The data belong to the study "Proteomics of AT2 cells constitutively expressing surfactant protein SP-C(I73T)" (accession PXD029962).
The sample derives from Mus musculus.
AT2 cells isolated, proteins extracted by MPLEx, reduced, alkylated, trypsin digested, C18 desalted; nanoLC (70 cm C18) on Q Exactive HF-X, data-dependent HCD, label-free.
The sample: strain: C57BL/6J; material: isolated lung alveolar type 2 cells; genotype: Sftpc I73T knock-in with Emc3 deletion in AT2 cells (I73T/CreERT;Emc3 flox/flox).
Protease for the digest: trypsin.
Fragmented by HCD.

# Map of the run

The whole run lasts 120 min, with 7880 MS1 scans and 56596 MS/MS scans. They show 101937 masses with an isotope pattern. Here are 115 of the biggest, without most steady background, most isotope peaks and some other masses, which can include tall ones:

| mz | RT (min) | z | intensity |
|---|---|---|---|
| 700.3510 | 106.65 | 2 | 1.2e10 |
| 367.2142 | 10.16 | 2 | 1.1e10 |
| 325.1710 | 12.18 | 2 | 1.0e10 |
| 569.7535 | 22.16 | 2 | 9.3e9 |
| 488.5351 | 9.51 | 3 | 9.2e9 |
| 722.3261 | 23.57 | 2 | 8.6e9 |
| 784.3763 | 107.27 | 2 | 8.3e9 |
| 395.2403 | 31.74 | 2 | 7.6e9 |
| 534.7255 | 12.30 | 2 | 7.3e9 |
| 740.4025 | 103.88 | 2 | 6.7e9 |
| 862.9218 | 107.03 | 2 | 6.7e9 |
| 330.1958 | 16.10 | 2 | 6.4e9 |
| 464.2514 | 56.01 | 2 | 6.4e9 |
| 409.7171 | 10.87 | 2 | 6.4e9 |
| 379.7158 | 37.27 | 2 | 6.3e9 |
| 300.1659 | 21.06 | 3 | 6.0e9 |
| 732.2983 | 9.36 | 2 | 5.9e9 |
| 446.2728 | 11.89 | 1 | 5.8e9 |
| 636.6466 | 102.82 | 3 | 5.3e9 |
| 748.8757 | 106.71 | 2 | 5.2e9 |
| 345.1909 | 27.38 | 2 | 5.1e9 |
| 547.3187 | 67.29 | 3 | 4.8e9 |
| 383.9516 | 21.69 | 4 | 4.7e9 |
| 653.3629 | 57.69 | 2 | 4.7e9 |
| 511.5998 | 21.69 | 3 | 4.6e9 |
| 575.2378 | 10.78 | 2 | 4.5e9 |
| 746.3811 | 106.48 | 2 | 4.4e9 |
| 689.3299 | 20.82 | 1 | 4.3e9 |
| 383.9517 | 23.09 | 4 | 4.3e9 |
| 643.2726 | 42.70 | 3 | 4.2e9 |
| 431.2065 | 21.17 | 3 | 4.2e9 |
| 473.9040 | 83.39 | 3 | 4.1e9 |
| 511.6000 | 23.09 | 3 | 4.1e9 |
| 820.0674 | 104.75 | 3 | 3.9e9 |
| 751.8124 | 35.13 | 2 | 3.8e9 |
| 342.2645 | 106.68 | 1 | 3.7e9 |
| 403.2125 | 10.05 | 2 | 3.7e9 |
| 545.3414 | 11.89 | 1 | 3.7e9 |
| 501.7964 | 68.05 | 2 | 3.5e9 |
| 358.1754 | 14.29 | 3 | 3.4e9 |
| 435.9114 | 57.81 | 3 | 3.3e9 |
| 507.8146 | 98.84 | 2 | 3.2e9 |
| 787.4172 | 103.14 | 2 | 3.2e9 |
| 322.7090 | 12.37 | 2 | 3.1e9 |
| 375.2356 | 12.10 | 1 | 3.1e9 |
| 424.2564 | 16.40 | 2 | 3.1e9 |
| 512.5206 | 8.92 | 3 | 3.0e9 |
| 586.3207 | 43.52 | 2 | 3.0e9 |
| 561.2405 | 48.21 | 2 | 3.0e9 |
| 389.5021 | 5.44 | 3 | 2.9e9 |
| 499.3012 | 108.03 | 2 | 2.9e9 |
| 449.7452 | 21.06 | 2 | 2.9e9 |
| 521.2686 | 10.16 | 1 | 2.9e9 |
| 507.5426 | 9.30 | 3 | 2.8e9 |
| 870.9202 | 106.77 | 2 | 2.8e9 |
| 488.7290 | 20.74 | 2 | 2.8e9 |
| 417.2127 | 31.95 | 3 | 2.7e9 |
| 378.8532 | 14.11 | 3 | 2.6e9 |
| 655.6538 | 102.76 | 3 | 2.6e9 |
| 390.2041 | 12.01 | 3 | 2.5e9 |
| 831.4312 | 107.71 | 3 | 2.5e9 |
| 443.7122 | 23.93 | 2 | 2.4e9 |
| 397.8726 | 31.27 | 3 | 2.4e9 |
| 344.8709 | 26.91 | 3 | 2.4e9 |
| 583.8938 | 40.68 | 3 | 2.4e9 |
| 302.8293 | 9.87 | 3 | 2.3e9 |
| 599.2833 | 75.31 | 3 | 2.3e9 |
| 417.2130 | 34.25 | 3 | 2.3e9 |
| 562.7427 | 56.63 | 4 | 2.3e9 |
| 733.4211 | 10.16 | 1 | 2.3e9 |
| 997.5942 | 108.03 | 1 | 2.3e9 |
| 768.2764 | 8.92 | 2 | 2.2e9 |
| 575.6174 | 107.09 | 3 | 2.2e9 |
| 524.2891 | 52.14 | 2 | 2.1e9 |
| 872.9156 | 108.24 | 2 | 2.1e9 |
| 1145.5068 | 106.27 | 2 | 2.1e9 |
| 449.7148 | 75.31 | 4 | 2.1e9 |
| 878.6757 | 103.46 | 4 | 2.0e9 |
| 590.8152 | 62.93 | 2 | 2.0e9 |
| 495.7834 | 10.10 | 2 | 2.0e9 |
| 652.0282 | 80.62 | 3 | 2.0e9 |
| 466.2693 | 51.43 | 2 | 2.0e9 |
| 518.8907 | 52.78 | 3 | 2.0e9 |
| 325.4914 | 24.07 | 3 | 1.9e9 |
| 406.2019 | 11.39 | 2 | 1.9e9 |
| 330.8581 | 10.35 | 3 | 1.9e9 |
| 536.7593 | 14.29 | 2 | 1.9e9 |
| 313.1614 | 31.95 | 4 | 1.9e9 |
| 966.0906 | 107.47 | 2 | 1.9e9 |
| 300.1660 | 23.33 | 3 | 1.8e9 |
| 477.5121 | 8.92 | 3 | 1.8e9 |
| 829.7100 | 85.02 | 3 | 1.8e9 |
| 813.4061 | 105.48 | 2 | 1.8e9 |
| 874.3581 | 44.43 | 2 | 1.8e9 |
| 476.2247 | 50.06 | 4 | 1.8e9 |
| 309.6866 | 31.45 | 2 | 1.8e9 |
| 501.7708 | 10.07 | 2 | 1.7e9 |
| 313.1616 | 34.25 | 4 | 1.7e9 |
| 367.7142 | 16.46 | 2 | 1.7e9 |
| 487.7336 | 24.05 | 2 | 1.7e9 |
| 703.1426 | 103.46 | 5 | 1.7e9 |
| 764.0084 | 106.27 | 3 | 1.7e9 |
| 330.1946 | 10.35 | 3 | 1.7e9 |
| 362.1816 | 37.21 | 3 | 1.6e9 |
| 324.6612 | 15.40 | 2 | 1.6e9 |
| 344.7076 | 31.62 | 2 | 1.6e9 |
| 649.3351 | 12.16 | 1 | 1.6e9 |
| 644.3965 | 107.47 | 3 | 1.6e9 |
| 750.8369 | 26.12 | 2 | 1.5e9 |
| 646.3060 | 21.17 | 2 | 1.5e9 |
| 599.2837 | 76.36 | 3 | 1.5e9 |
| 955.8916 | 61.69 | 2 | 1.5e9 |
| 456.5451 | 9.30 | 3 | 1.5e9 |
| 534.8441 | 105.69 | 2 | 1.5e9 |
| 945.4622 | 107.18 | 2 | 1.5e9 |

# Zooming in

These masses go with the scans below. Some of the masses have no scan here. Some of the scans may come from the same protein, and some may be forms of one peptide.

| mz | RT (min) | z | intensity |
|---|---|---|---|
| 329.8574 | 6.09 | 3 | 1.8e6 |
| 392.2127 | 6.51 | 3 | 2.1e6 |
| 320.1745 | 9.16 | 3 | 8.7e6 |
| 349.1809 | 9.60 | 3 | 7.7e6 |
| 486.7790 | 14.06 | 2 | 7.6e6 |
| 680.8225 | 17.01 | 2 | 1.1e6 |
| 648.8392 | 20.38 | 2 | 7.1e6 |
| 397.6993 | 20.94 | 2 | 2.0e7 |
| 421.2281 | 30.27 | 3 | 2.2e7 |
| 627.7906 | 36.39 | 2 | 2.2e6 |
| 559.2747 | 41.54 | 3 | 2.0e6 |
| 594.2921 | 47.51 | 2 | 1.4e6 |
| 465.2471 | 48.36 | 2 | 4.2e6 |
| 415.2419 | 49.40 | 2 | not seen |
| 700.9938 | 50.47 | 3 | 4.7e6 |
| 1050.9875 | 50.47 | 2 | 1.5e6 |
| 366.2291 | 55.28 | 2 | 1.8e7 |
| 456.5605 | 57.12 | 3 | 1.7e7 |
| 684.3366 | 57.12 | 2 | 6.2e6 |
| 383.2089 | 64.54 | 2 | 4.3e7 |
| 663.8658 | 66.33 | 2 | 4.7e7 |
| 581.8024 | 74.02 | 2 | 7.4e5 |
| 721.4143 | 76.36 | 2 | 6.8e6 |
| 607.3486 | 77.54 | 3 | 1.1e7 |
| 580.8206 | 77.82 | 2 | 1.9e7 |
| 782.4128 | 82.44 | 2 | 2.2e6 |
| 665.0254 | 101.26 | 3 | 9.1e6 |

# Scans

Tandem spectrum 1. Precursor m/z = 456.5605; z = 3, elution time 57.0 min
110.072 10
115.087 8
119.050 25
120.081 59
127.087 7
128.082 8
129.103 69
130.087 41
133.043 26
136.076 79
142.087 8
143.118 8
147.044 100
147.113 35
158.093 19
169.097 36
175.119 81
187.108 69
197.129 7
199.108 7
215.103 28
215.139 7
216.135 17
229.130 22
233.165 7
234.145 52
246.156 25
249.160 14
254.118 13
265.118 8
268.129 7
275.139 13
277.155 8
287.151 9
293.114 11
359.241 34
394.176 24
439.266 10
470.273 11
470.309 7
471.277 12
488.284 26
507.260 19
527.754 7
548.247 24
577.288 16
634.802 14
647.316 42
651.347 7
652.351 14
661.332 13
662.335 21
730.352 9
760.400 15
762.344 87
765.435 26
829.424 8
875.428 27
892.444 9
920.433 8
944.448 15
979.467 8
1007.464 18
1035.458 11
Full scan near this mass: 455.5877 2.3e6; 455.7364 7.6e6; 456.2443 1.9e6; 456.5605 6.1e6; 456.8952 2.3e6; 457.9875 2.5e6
Call: VDVFREDLC[Carbamidomethyl]SK
Posterior probability: 0.99
Alternatives: -
From: Proteasome activator complex subunit 1 (Psme1, P97371)
Annotated peaks: 120.081 imm(F); 129.103 y1-H2O; 130.087 y1-NH3; 133.043 imm(C(cam)); 147.113 y1; 187.108 a2; 215.103 b2; 216.135 y2-H2O; 234.145 y2; 394.176 y3; 507.260 y4; 527.754 y8^2; 548.247 internal-FRED; 577.288 y9^2; 634.802 y10^2

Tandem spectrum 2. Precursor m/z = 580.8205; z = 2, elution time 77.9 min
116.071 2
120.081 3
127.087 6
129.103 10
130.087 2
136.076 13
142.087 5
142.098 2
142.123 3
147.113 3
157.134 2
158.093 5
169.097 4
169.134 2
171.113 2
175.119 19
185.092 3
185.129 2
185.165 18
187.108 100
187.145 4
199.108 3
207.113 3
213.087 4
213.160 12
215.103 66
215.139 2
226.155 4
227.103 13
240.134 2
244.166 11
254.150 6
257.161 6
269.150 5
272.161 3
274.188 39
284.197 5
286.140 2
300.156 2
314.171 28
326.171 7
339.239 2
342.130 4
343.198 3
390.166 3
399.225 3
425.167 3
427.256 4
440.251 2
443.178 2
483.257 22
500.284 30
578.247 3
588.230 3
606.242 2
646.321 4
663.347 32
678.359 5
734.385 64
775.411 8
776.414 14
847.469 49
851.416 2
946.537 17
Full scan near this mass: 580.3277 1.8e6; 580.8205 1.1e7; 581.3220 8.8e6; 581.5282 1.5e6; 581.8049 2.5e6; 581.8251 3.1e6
Call: DVVLAYPEVR
Posterior probability: 0.99
Alternatives: -
From: ATP-dependent RNA helicase A (Dhx9, O70133)
Annotated peaks: 136.076 imm(Y); 157.134 internal-LA-CO; 158.093 y1-NH3; 175.119 y1; 185.129 internal-LA; 185.165 internal-VL-CO; 187.108 a2; 199.108 internal-PE-CO; 213.160 internal-VL; 215.103 b2; 227.103 internal-PE; 257.161 y2-NH3; 274.188 y2; 284.197 internal-VLA; 314.171 b3; 326.171 internal-PEV; 390.166 internal-YPE; 427.256 b4; 483.257 y4-NH3; 500.284 y4; 646.321 y5-NH3; 663.347 y5; 734.385 y6; 847.469 y7; 946.537 y8

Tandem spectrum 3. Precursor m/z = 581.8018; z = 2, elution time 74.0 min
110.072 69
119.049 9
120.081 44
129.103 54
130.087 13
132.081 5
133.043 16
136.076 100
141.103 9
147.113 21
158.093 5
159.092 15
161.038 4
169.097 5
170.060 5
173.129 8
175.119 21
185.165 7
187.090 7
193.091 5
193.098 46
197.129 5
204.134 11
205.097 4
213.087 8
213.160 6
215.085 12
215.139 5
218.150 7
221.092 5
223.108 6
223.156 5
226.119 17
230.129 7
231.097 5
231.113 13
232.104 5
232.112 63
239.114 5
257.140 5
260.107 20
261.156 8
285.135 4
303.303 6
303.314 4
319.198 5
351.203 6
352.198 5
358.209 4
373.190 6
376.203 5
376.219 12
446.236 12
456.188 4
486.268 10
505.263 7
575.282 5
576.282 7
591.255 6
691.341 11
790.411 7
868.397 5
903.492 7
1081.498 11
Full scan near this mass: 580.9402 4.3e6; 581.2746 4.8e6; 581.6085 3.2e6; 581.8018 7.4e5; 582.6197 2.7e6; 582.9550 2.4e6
Call: C[Carbamidomethyl]VLVWEGTAK
Posterior probability: 0.99
Alternatives: -
From: U4/U6 small nuclear ribonucleoprotein Prp3 (Prpf3, Q922U1)
Annotated peaks: 129.103 y1-H2O; 130.087 y1-NH3; 133.043 a1; 147.113 y1; 159.092 imm(W); 218.150 y2; 232.112 a2; 260.107 b2; 319.198 y3; 358.209 y4-H2O; 373.190 b3; 376.219 y4; 505.263 y5; 691.341 y6; 790.411 y7; 903.492 y8

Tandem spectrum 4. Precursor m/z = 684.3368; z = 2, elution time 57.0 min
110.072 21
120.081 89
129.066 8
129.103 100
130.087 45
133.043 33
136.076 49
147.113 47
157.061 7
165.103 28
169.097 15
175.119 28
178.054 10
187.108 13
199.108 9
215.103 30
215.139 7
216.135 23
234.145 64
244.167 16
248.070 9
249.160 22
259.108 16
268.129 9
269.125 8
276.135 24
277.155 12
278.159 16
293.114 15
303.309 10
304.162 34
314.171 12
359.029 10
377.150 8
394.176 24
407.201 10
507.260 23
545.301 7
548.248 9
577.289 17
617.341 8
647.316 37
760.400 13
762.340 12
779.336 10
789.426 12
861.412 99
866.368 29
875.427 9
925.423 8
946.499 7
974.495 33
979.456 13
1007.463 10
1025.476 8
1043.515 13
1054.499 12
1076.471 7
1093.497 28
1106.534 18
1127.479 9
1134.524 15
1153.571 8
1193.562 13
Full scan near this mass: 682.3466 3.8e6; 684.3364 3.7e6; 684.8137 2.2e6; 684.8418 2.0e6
Same neutral mass as scan 1, at another charge and at about the same time. Shared peaks include scan 1's b2, y1, y2, y3, y4 and y9^2.
Call: VDVFREDLC[Carbamidomethyl]SK
Posterior probability: 0.99
Alternatives: -
From: Proteasome activator complex subunit 1 (Psme1, P97371)
Annotated peaks: 120.081 imm(F); 129.103 y1-H2O; 130.087 y1-NH3; 133.043 imm(C(cam)); 147.113 y1; 187.108 a2; 215.103 b2; 216.135 y2-H2O; 234.145 y2; 248.070 internal-C[Carbamidomethyl]S; 314.171 b3; 377.150 y3-NH3; 394.176 y3; 507.260 y4; 548.248 internal-FRED; 577.289 y9^2; 617.341 b5; 861.412 b7; 946.499 a8; 974.495 b8; 1054.499 y8; 1106.534 a9; 1134.524 b9; 1153.571 y9

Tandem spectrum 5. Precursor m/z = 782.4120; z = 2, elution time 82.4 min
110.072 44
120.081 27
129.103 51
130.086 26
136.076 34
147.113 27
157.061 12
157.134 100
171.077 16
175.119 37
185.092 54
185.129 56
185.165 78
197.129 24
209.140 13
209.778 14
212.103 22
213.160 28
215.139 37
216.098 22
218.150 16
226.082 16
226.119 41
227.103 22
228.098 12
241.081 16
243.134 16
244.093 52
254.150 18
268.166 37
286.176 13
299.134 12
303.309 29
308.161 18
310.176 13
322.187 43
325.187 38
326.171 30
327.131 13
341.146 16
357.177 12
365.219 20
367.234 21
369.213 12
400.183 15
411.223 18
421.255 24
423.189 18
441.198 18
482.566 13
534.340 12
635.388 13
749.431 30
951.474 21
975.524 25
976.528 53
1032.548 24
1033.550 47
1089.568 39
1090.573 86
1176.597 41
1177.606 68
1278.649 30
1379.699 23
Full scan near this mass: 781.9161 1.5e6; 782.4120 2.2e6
Call: ALTTSGGPENTLVFR selected as M+1
Posterior probability: 0.90
Alternatives: -
From: KN motif and ankyrin repeat domain-containing protein 2 (Kank2, Q8BX02)
Annotated peaks: 120.081 imm(F); 157.134 a2; 175.119 y1; 185.129 b2; 212.103 internal-GGP; 268.166 b3-H2O; 286.176 b3; 299.134 internal-SGGP; 322.187 y2; 341.146 internal-PEN; 369.213 b4-H2O; 421.255 y3; 534.340 y4; 635.388 y5; 749.431 y6; 975.524 y8; 976.528 y8 iso1; 1032.548 y9; 1033.550 y9 iso1; 1089.568 y10; 1090.573 y10 iso1; 1176.597 y11; 1177.606 y11 iso1

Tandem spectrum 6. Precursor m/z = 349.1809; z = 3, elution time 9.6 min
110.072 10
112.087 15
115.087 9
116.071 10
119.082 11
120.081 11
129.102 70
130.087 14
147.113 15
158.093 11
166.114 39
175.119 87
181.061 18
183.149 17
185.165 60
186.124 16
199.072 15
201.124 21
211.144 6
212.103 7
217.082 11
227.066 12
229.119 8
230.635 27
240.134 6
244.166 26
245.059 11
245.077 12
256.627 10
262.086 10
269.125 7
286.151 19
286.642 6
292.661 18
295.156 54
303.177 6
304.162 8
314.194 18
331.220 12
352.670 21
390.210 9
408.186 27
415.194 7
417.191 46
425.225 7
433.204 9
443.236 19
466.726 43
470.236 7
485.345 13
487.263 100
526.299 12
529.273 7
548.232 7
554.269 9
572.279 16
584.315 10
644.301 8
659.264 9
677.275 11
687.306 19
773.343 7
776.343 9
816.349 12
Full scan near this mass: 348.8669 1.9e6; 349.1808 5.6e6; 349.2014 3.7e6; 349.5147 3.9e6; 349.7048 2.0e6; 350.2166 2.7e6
Call: LVEDEERR
Posterior probability: 0.99
Alternatives: -
From: Cytoplasmic dynein 1 heavy chain 1 (Dync1h1, Q9JHU4)
Annotated peaks: 112.087 imm(R-NH3); 158.093 y1-NH3; 166.114 y2^2; 175.119 y1; 185.165 a2; 201.124 internal-VE-CO; 217.082 internal-ED-CO; 227.066 internal-ED-H2O; 229.119 internal-VE; 230.635 y3^2; 245.077 internal-ED; 286.151 y4-H2O^2; 286.642 y4-NH3^2; 295.156 y4^2; 314.194 y2-NH3; 331.220 y2; 352.670 y5^2; 408.186 y6-H2O^2; 415.194 internal-EER; 417.191 y6^2; 443.236 y3-NH3; 466.726 y7^2; 572.279 y4-NH3; 687.306 y5-NH3; 816.349 y6-NH3

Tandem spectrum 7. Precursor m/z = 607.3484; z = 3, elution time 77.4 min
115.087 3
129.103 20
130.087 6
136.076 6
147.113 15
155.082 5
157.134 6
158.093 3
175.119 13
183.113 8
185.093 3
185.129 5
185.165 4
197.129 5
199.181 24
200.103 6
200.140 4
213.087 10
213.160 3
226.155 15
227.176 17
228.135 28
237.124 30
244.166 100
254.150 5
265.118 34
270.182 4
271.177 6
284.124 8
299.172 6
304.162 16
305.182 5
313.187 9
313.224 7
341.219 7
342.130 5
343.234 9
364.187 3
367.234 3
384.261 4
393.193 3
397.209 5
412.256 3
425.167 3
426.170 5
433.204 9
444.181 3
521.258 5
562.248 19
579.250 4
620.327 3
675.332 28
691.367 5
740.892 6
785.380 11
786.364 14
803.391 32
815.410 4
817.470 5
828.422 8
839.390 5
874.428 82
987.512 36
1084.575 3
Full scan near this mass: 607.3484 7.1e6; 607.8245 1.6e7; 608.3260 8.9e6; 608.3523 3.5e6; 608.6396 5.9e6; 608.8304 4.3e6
Call: LLLPGELAK[Carbamidomethyl]HAVSEGTK
Posterior probability: 0.35
Alternatives: -
From: Histone H2B type 1-C/E/G (H2bc4, Q6ZWY9) (or a close relative), if the peptide is right
Annotated peaks: 129.103 y1-H2O; 130.087 y1-NH3; 147.113 y1; 199.181 a2; 227.176 b2; 305.182 y3; 521.258 y5; 620.327 y6; 691.367 y7; 740.892 y14^2; 828.422 y8; 1084.575 y10

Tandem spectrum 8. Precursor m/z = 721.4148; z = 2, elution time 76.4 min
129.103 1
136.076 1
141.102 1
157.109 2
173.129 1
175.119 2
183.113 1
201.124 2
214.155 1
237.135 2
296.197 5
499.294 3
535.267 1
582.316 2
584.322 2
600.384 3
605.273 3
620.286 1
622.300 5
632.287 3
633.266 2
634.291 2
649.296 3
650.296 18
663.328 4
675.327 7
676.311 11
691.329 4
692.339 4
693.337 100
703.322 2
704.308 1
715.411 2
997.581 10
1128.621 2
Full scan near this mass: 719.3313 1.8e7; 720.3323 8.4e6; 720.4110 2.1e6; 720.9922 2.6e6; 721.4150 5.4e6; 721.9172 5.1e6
Call: VTIMPK[Carbamidomethyl]DIQLAR
Posterior probability: 0.40
Alternatives: -
From: Histone H3.1 (H3c1, P68433) (or a close relative), if the peptide is right
Annotated peaks: 157.109 y1-H2O; 173.129 a2; 175.119 y1; 183.113 b2-H2O; 201.124 b2; 296.197 b3-H2O; 499.294 y8^2; 600.384 y5; 715.411 y6; 997.581 y8; 1128.621 y9

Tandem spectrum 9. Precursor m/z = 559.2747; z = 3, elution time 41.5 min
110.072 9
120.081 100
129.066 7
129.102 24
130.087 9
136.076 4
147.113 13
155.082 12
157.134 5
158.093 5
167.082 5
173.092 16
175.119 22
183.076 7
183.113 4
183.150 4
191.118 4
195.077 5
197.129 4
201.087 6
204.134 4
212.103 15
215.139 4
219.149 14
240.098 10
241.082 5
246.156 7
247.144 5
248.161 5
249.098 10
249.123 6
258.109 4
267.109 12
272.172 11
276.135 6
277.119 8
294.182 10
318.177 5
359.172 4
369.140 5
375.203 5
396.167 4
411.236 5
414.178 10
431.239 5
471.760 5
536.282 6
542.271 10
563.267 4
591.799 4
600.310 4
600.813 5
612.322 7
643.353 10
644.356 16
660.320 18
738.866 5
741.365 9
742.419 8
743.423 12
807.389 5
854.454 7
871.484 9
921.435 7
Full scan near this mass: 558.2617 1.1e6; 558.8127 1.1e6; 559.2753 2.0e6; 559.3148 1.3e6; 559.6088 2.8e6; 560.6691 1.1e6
Call: EAFEQEAIESNRPR
Posterior probability: 0.99
Alternatives: -
From: Acidic mammalian chitinase (Chia, Q91XA9)
Annotated peaks: 120.081 imm(F); 158.093 y1-NH3; 173.092 a2; 175.119 y1; 183.076 b2-H2O; 201.087 b2; 272.172 y2; 471.760 y8^2; 536.282 y9^2; 591.799 y10-NH3^2; 600.310 y10^2; 600.813 y10^2 iso1; 612.322 y5-NH3; 741.365 y6-NH3; 854.454 y7-NH3

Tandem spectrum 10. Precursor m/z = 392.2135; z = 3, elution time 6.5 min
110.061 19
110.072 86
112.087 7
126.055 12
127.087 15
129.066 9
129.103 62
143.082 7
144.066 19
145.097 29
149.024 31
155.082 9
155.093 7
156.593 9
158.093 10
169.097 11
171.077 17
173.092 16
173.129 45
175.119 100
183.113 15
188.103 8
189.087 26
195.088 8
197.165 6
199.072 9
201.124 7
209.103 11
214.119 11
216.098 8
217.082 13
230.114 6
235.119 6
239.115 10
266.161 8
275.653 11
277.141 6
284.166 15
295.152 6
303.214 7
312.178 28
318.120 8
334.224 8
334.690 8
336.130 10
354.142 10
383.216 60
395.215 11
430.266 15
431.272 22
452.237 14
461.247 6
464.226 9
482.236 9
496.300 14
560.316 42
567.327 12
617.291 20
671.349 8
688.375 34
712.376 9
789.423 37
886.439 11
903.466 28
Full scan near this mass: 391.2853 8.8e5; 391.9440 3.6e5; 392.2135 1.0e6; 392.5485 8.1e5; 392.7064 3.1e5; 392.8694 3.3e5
Call: ATVNTQEQKR
Posterior probability: 0.99
Alternatives: -
From: Dual specificity mitogen-activated protein kinase kinase 3 (Map2k3, O09110)
Annotated peaks: 112.087 imm(R-NH3); 145.097 a2; 155.082 b2-H2O; 158.093 y1-NH3; 173.092 b2; 175.119 y1; 303.214 y2; 395.215 y6^2; 431.272 y3; 452.237 y7^2; 560.316 y4; 671.349 y5-NH3; 688.375 y5; 789.423 y6; 886.439 y7-NH3; 903.466 y7

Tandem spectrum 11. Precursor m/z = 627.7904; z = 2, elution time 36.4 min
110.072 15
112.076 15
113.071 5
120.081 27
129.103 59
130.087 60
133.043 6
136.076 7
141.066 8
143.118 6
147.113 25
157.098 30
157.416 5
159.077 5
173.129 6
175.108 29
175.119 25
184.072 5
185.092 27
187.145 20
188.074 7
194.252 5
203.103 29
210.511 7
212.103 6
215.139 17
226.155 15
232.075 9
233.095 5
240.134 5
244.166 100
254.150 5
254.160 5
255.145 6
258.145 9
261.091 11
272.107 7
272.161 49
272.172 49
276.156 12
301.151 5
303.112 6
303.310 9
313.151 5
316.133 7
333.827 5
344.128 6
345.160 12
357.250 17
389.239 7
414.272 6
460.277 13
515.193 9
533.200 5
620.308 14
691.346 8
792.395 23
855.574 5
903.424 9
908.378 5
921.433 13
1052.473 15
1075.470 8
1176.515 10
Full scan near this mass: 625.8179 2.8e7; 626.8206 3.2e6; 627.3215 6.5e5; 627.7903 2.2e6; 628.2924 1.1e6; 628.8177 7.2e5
Call: TTMETAC[Carbamidomethyl]ALEK
Posterior probability: 0.99
Alternatives: -
From: F-box only protein 22 (Fbxo22, Q78JE5)
Annotated peaks: 129.103 y1-H2O; 130.087 y1-NH3; 133.043 imm(C(cam)); 147.113 y1; 175.108 a2; 185.092 b2-H2O; 203.103 b2; 258.145 y2-H2O; 276.156 y2; 303.112 internal-AC[Carbamidomethyl]A; 316.133 b3-H2O; 345.160 internal-C[Carbamidomethyl]AL; 389.239 y3; 460.277 y4; 620.308 y5; 691.346 y6; 792.395 y7; 903.424 y8-H2O; 921.433 y8; 1052.473 y9

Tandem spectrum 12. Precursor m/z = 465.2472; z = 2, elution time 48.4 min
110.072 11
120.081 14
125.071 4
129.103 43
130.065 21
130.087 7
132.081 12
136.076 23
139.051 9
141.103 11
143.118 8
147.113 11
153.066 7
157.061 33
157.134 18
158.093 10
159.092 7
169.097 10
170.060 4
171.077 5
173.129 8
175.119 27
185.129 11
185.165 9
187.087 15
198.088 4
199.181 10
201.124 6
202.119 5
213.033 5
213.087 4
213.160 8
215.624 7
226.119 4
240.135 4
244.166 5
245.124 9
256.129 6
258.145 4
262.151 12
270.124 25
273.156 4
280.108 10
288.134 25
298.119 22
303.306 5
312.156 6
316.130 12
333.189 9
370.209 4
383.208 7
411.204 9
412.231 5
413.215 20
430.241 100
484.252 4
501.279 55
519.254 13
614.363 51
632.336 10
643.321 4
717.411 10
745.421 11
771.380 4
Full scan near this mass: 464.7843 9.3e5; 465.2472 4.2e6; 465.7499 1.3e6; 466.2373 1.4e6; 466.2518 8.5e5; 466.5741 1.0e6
Call: EWLAPASR
Posterior probability: 0.99
Alternatives: -
From: Tight junction protein ZO-3 (Tjp3, Q9QXY1)
Annotated peaks: 141.103 internal-AP-CO; 157.134 internal-LA-CO; 158.093 y1-NH3; 159.092 imm(W); 169.097 internal-AP; 175.119 y1; 185.129 internal-LA; 215.624 y4^2; 240.135 internal-APA; 245.124 y2-NH3; 256.129 internal-PAS; 262.151 y2; 288.134 a2; 298.119 b2-H2O; 316.130 b2; 333.189 y3; 411.204 b3-H2O; 412.231 y4-H2O; 413.215 y4-NH3; 430.241 y4; 484.252 y5-NH3; 501.279 y5; 614.363 y6

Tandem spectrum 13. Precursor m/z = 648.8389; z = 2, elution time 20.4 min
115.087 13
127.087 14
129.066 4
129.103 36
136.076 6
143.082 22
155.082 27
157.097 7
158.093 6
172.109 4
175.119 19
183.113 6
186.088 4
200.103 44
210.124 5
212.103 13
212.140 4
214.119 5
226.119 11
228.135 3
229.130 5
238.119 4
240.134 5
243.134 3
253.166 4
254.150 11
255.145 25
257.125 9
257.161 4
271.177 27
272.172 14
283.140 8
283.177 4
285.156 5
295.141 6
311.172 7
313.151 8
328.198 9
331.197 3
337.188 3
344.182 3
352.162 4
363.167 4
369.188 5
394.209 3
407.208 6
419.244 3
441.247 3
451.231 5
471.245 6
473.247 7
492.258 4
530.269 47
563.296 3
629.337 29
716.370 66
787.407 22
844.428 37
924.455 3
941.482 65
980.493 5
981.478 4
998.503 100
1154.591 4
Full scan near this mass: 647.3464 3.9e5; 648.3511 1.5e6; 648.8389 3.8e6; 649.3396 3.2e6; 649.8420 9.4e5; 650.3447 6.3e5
Call: AAGVGPGASVGSNPR
Posterior probability: 0.99
Alternatives: -
From: Tight junction protein ZO-3 (Tjp3, Q9QXY1)
Annotated peaks: 115.087 a2; 127.087 internal-GP-CO; 129.066 internal-AG; 129.103 internal-GV-CO; 143.082 b2; 155.082 internal-GP; 157.097 internal-GV; 158.093 y1-NH3; 172.109 a3; 175.119 y1; 200.103 b3; 212.103 internal-NP; 214.119 internal-GVG; 226.119 internal-PGA; 228.135 internal-AGV; 254.150 internal-VGP; 255.145 y2-NH3; 272.172 y2; 283.140 internal-GPGA; 285.156 internal-AGVG; 311.172 internal-GVGP; 313.151 internal-PGAS; 369.188 y3-NH3; 394.209 y8^2; 471.245 y10^2; 473.247 y4; 492.258 b7-H2O; 530.269 y5; 563.296 b8-H2O; 629.337 y6; 716.370 y7; 787.407 y8; 844.428 y9; 924.455 y10-NH3; 941.482 y10; 980.493 y11-H2O; 981.478 y11-NH3; 998.503 y11; 1154.591 y13

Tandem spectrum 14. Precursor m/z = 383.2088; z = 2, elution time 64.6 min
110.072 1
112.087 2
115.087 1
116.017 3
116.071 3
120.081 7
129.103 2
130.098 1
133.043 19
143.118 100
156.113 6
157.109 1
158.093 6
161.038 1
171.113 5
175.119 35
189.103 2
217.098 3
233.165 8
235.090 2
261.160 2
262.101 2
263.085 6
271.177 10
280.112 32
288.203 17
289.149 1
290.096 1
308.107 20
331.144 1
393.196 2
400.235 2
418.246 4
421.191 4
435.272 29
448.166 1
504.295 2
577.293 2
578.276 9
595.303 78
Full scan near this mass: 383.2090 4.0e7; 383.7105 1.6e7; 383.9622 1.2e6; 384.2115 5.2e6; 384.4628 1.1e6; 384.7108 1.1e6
Call: no reliable match

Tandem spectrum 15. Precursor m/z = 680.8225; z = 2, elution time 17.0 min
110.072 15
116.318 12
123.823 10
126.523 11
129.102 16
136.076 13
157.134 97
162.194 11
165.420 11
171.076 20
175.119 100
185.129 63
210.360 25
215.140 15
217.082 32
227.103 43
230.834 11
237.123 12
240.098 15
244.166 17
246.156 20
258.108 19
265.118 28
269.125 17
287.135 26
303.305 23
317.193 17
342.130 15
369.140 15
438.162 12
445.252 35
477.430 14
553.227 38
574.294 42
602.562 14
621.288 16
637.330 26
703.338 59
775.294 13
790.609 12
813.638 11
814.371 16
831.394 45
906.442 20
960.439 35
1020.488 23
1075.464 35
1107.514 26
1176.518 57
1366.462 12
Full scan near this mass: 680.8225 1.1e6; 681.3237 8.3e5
Call: ALTDEQEEQAAR
Posterior probability: 0.99
Alternatives: -
From: PHD finger protein 24 (Phf24, Q80TL4)
Annotated peaks: 157.134 a2; 175.119 y1; 185.129 b2; 215.140 internal-LT; 217.082 internal-TD; 240.098 internal-EQ-H2O; 246.156 y2; 258.108 internal-EQ; 317.193 y3; 445.252 y4; 574.294 y5; 703.338 y6; 814.371 y7-NH3; 831.394 y7; 960.439 y8; 1075.464 y9; 1176.518 y10

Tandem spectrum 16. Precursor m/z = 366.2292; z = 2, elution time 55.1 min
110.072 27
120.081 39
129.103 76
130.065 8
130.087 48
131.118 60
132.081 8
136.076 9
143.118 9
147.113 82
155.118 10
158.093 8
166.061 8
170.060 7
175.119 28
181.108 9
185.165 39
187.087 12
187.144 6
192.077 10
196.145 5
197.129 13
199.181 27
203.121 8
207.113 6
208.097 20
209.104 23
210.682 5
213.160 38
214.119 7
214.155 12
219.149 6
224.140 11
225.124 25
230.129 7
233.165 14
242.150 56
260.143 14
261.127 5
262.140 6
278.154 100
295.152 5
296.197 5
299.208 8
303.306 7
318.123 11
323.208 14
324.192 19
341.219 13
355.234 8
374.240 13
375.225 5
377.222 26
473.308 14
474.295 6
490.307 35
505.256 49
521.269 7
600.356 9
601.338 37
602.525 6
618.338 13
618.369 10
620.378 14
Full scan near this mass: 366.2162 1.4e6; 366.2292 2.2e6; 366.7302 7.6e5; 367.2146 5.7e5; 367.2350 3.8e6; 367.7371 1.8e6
Call: none found

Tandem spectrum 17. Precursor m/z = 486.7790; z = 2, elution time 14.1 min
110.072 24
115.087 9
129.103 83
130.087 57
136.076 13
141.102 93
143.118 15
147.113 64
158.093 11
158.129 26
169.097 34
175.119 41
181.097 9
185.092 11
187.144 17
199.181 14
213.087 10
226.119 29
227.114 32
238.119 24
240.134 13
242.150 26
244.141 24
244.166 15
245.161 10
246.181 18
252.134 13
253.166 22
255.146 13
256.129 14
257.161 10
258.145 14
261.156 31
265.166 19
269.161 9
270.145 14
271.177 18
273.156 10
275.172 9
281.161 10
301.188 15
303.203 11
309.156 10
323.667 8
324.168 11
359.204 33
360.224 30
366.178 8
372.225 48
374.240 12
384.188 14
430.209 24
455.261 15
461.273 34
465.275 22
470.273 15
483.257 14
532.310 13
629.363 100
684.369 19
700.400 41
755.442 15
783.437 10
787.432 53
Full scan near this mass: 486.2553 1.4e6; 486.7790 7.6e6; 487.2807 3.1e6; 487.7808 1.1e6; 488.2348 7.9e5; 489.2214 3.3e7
Call: [Carbamidomethyl]-KSAPATGGVK
Posterior probability: 0.70
Alternatives: K[Carbamidomethyl]SAPATGGVK (0.15)
From: Histone H3.1 (H3c1, P68433) (or a close relative)
Annotated peaks for the leading candidate: 129.103 y1-H2O; 130.087 y1-NH3; 147.113 y1; 158.129 a1; 240.134 internal-APA; 245.161 a2; 246.181 y2; 252.134 internal-PAT-H2O; 255.146 b2-H2O; 256.129 b2-NH3; 258.145 y6-NH3^2; 270.145 internal-PAT; 273.156 b2; 303.203 y3; 360.224 y4; 384.188 internal-PATGG; 461.273 y5; 483.257 internal-PATGGV; 532.310 y6; 629.363 y7; 700.400 y8; 787.432 y9

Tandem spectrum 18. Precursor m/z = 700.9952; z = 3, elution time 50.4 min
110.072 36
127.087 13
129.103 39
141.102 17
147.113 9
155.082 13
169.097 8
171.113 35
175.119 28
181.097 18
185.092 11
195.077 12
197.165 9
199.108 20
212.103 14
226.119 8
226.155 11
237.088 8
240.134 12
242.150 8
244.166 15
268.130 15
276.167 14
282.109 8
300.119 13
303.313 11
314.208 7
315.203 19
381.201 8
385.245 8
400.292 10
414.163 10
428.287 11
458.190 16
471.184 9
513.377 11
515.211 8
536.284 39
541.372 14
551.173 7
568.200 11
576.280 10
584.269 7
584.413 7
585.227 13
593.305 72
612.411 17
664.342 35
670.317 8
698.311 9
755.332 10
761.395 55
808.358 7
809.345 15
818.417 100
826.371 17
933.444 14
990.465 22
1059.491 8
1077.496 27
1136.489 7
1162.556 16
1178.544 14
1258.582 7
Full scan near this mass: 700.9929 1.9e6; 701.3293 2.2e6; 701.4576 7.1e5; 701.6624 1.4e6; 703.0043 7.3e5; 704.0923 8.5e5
Call: NPSDNGIGAPTSGDGPAGPYTR
Posterior probability: 0.99
Alternatives: -
From: Acidic mammalian chitinase (Chia, Q91XA9)
Annotated peaks: 127.087 internal-GP-CO; 141.102 internal-AP-CO; 155.082 internal-GP; 169.097 internal-AP; 171.113 internal-GI; 175.119 y1; 181.097 internal-PT-H2O; 185.092 internal-PS; 195.077 b2-NH3; 199.108 internal-PT; 212.103 b2; 226.119 internal-GAP; 242.150 internal-IGA; 276.167 y2; 282.109 b3-NH3; 300.119 internal-PSD; 381.201 y7^2; 414.163 b4; 458.190 internal-PTSGD; 471.184 internal-PSDNG; 515.211 internal-PTSGDG; 536.284 y4; 568.200 b6-NH3; 576.280 y5-NH3; 584.269 internal-PSDNGI; 585.227 b6; 593.305 y5; 664.342 y6; 670.317 a7; 698.311 b7; 755.332 b8; 761.395 y7; 808.358 b9-H2O; 809.345 b9-NH3; 818.417 y8; 826.371 b9; 933.444 y9; 990.465 y10; 1059.491 y11-H2O; 1077.496 y11; 1178.544 y12; 1258.582 y13-NH3

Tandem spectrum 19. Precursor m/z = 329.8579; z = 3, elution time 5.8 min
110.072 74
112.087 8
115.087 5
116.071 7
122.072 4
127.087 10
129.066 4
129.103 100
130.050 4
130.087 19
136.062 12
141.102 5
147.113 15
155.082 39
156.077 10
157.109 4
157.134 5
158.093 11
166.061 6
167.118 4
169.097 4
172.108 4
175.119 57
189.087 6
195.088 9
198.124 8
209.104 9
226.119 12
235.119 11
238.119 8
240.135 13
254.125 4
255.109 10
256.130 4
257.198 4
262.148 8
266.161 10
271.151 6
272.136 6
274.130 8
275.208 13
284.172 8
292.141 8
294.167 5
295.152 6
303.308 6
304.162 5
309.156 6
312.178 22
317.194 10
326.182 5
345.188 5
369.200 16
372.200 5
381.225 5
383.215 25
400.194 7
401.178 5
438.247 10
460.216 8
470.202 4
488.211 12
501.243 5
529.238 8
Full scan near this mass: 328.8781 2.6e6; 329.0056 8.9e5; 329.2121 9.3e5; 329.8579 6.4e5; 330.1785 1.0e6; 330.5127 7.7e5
Call: KKLEGGAER
Posterior probability: 0.75
Alternatives: -
From: H1.10 linker histone (H1f10, A0A991ENW0), if the peptide is right
Annotated peaks: 112.087 imm(R-NH3); 129.103 b2^2; 157.109 y1-H2O; 158.093 y1-NH3; 175.119 y1; 257.198 b2; 304.162 y2

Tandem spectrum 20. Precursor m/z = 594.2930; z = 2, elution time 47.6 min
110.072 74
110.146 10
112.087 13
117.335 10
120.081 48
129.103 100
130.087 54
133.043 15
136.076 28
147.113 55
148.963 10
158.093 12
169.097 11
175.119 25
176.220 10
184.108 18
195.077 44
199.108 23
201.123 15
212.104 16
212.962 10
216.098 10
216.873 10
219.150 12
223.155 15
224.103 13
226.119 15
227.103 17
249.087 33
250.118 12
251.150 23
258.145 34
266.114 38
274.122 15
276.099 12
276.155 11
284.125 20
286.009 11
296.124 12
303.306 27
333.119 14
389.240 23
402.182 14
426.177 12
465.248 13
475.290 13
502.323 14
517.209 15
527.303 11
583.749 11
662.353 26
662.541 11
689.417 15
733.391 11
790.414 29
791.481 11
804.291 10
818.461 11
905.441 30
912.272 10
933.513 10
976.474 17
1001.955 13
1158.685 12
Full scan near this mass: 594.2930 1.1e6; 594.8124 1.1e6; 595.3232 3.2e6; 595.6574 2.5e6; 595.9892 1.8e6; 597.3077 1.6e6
Call: NPADGAC[Carbamidomethyl]LLEK
Posterior probability: 0.99
Alternatives: -
From: Ester hydrolase C11orf54 homolog (Q91V76)
Annotated peaks: 129.103 y1-H2O; 130.087 y1-NH3; 133.043 imm(C(cam)); 147.113 y1; 184.108 a2; 195.077 b2-NH3; 212.104 b2; 258.145 y2-H2O; 266.114 b3-NH3; 276.155 y2; 284.125 internal-PAD; 389.240 y3; 402.182 internal-GAC[Carbamidomethyl]L; 502.323 y4; 662.353 y5; 733.391 y6; 790.414 y7; 905.441 y8; 976.474 y9

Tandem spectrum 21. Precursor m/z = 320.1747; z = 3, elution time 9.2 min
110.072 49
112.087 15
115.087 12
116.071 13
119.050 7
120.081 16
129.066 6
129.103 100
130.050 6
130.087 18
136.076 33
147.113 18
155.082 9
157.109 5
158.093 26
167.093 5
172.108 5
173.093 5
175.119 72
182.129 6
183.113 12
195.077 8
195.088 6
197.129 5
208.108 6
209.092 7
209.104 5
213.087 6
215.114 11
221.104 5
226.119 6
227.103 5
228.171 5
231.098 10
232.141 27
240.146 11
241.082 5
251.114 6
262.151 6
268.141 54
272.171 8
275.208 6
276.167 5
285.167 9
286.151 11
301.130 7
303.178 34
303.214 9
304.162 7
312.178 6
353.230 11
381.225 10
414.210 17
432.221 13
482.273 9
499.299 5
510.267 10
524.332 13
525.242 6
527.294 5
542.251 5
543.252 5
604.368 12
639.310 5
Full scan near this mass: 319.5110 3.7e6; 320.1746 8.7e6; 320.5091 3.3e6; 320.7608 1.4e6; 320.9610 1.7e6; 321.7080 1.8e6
Call: QRLEEAGR
Posterior probability: 0.99
Alternatives: -
From: ADP-ribosylhydrolase ARH1 (Adprh, P54923)
Annotated peaks: 112.087 imm(R-NH3); 157.109 y1-H2O; 158.093 y1-NH3; 175.119 y1; 215.114 y2-NH3; 232.141 y2; 268.141 b2-NH3; 285.167 b2; 286.151 y3-NH3; 303.178 y3; 381.225 b3-NH3; 414.210 y4-H2O; 432.221 y4; 499.299 a4; 510.267 b4-NH3; 527.294 b4; 543.252 y5-H2O; 639.310 b5-NH3

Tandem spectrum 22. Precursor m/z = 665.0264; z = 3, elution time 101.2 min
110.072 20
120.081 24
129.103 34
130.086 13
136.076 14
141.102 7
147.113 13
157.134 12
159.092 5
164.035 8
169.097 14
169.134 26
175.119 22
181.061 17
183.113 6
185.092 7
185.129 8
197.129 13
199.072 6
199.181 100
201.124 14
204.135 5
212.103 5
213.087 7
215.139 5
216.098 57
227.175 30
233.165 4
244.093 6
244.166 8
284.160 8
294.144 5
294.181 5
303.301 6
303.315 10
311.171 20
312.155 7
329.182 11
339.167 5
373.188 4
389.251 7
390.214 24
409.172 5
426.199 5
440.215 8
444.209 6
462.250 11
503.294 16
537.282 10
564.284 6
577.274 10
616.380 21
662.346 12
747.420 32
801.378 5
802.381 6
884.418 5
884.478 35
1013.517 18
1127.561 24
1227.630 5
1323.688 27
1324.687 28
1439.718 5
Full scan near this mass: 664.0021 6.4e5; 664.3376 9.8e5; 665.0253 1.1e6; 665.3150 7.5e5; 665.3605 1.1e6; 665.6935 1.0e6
Call: IISQLDPVNEHMLNTIR
Posterior probability: 0.99
Alternatives: -
From: ATP-dependent RNA helicase A (Dhx9, O70133)
Annotated peaks: 110.072 imm(H); 169.134 internal-PV-CO; 175.119 y1; 183.113 internal-IS-H2O; 185.092 internal-DP-CO; 197.129 internal-PV; 199.181 a2; 201.124 internal-IS; 213.087 internal-DP; 215.139 internal-TI; 216.098 internal-SQ; 227.175 b2; 244.093 internal-NE; 311.171 internal-PVN; 312.155 internal-DPV; 329.182 internal-ISQ; 389.251 y3; 426.199 internal-DPVN; 440.215 internal-PVNE; 444.209 internal-SQLD; 503.294 y4; 564.284 y9^2; 577.274 internal-PVNEH; 616.380 y5; 662.346 y11^2; 747.420 y6; 884.478 y7; 1013.517 y8; 1127.561 y9; 1323.688 y11; 1324.687 y11 iso1

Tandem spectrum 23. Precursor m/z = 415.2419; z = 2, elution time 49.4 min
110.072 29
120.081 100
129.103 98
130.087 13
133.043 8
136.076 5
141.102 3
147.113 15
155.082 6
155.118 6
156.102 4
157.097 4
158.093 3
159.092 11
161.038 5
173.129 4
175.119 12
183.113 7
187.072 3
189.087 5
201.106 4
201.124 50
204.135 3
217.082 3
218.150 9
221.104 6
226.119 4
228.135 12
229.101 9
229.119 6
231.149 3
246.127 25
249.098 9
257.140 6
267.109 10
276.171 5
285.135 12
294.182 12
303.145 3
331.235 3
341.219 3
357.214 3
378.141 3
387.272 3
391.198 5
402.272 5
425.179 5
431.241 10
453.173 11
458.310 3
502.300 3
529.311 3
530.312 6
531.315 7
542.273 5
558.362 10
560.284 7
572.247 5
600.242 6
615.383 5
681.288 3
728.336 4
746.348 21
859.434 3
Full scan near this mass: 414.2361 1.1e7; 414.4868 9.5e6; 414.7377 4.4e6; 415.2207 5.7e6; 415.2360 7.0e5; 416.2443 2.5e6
Call: unknown

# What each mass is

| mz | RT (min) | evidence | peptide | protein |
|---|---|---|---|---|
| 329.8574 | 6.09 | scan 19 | KKLEGGAER (uncertain) | H1f10, if the peptide is right |
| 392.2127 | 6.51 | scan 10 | ATVNTQEQKR | Map2k3 |
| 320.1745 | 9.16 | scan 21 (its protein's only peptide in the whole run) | QRLEEAGR | Adprh (rests on one peptide) |
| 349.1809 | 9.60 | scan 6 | LVEDEERR | Dync1h1 |
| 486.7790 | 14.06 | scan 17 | [Carbamidomethyl]-KSAPATGGVK (site uncertain) | H3c1 (or a close relative) |
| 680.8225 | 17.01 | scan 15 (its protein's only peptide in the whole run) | ALTDEQEEQAAR | Phf24 (rests on one peptide) |
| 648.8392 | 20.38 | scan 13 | AAGVGPGASVGSNPR | Tjp3 |
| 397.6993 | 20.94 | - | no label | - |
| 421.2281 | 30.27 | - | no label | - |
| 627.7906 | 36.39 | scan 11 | TTMETAC[Carbamidomethyl]ALEK | Fbxo22 |
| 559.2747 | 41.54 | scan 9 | EAFEQEAIESNRPR | Chia |
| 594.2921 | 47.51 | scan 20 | NPADGAC[Carbamidomethyl]LLEK | Ester hydrolase C11orf54 homolog (Q91V76) |
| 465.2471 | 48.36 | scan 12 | EWLAPASR | Tjp3 |
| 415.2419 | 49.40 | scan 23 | no label | - |
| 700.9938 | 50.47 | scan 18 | NPSDNGIGAPTSGDGPAGPYTR | Chia |
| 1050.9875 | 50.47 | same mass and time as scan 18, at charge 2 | NPSDNGIGAPTSGDGPAGPYTR | Chia |
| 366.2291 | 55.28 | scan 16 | no label | - |
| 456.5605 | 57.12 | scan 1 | VDVFREDLC[Carbamidomethyl]SK | Psme1 |
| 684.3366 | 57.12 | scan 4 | VDVFREDLC[Carbamidomethyl]SK | Psme1 |
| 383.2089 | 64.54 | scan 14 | no label | - |
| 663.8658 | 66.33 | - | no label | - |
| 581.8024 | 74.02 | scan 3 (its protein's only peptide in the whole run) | C[Carbamidomethyl]VLVWEGTAK | Prpf3 (rests on one peptide) |
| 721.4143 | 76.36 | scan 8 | VTIMPK[Carbamidomethyl]DIQLAR (only a guess) | H3c1 (or a close relative), if the peptide is right |
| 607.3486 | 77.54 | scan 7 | LLLPGELAK[Carbamidomethyl]HAVSEGTK (only a guess) | H2bc4 (or a close relative), if the peptide is right |
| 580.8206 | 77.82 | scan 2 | DVVLAYPEVR | Dhx9 |
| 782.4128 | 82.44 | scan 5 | ALTTSGGPENTLVFR selected as M+1 | Kank2 |
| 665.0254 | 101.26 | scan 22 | IISQLDPVNEHMLNTIR | Dhx9 |

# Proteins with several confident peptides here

- Scans 2 and 22: 2 peptides of ATP-dependent RNA helicase A (Dhx9, O70133). These scans cover residues 531-540 and 1121-1137 of its 1380 residues.
- Scans 9 and 18: 2 peptides of Acidic mammalian chitinase (Chia, Q91XA9). These scans cover residues 164-177 and 275-296 of its 473 residues.
- Scans 12 and 13: 2 peptides of Tight junction protein ZO-3 (Tjp3, Q9QXY1). These scans cover residues 549-563 and 704-711 of its 905 residues.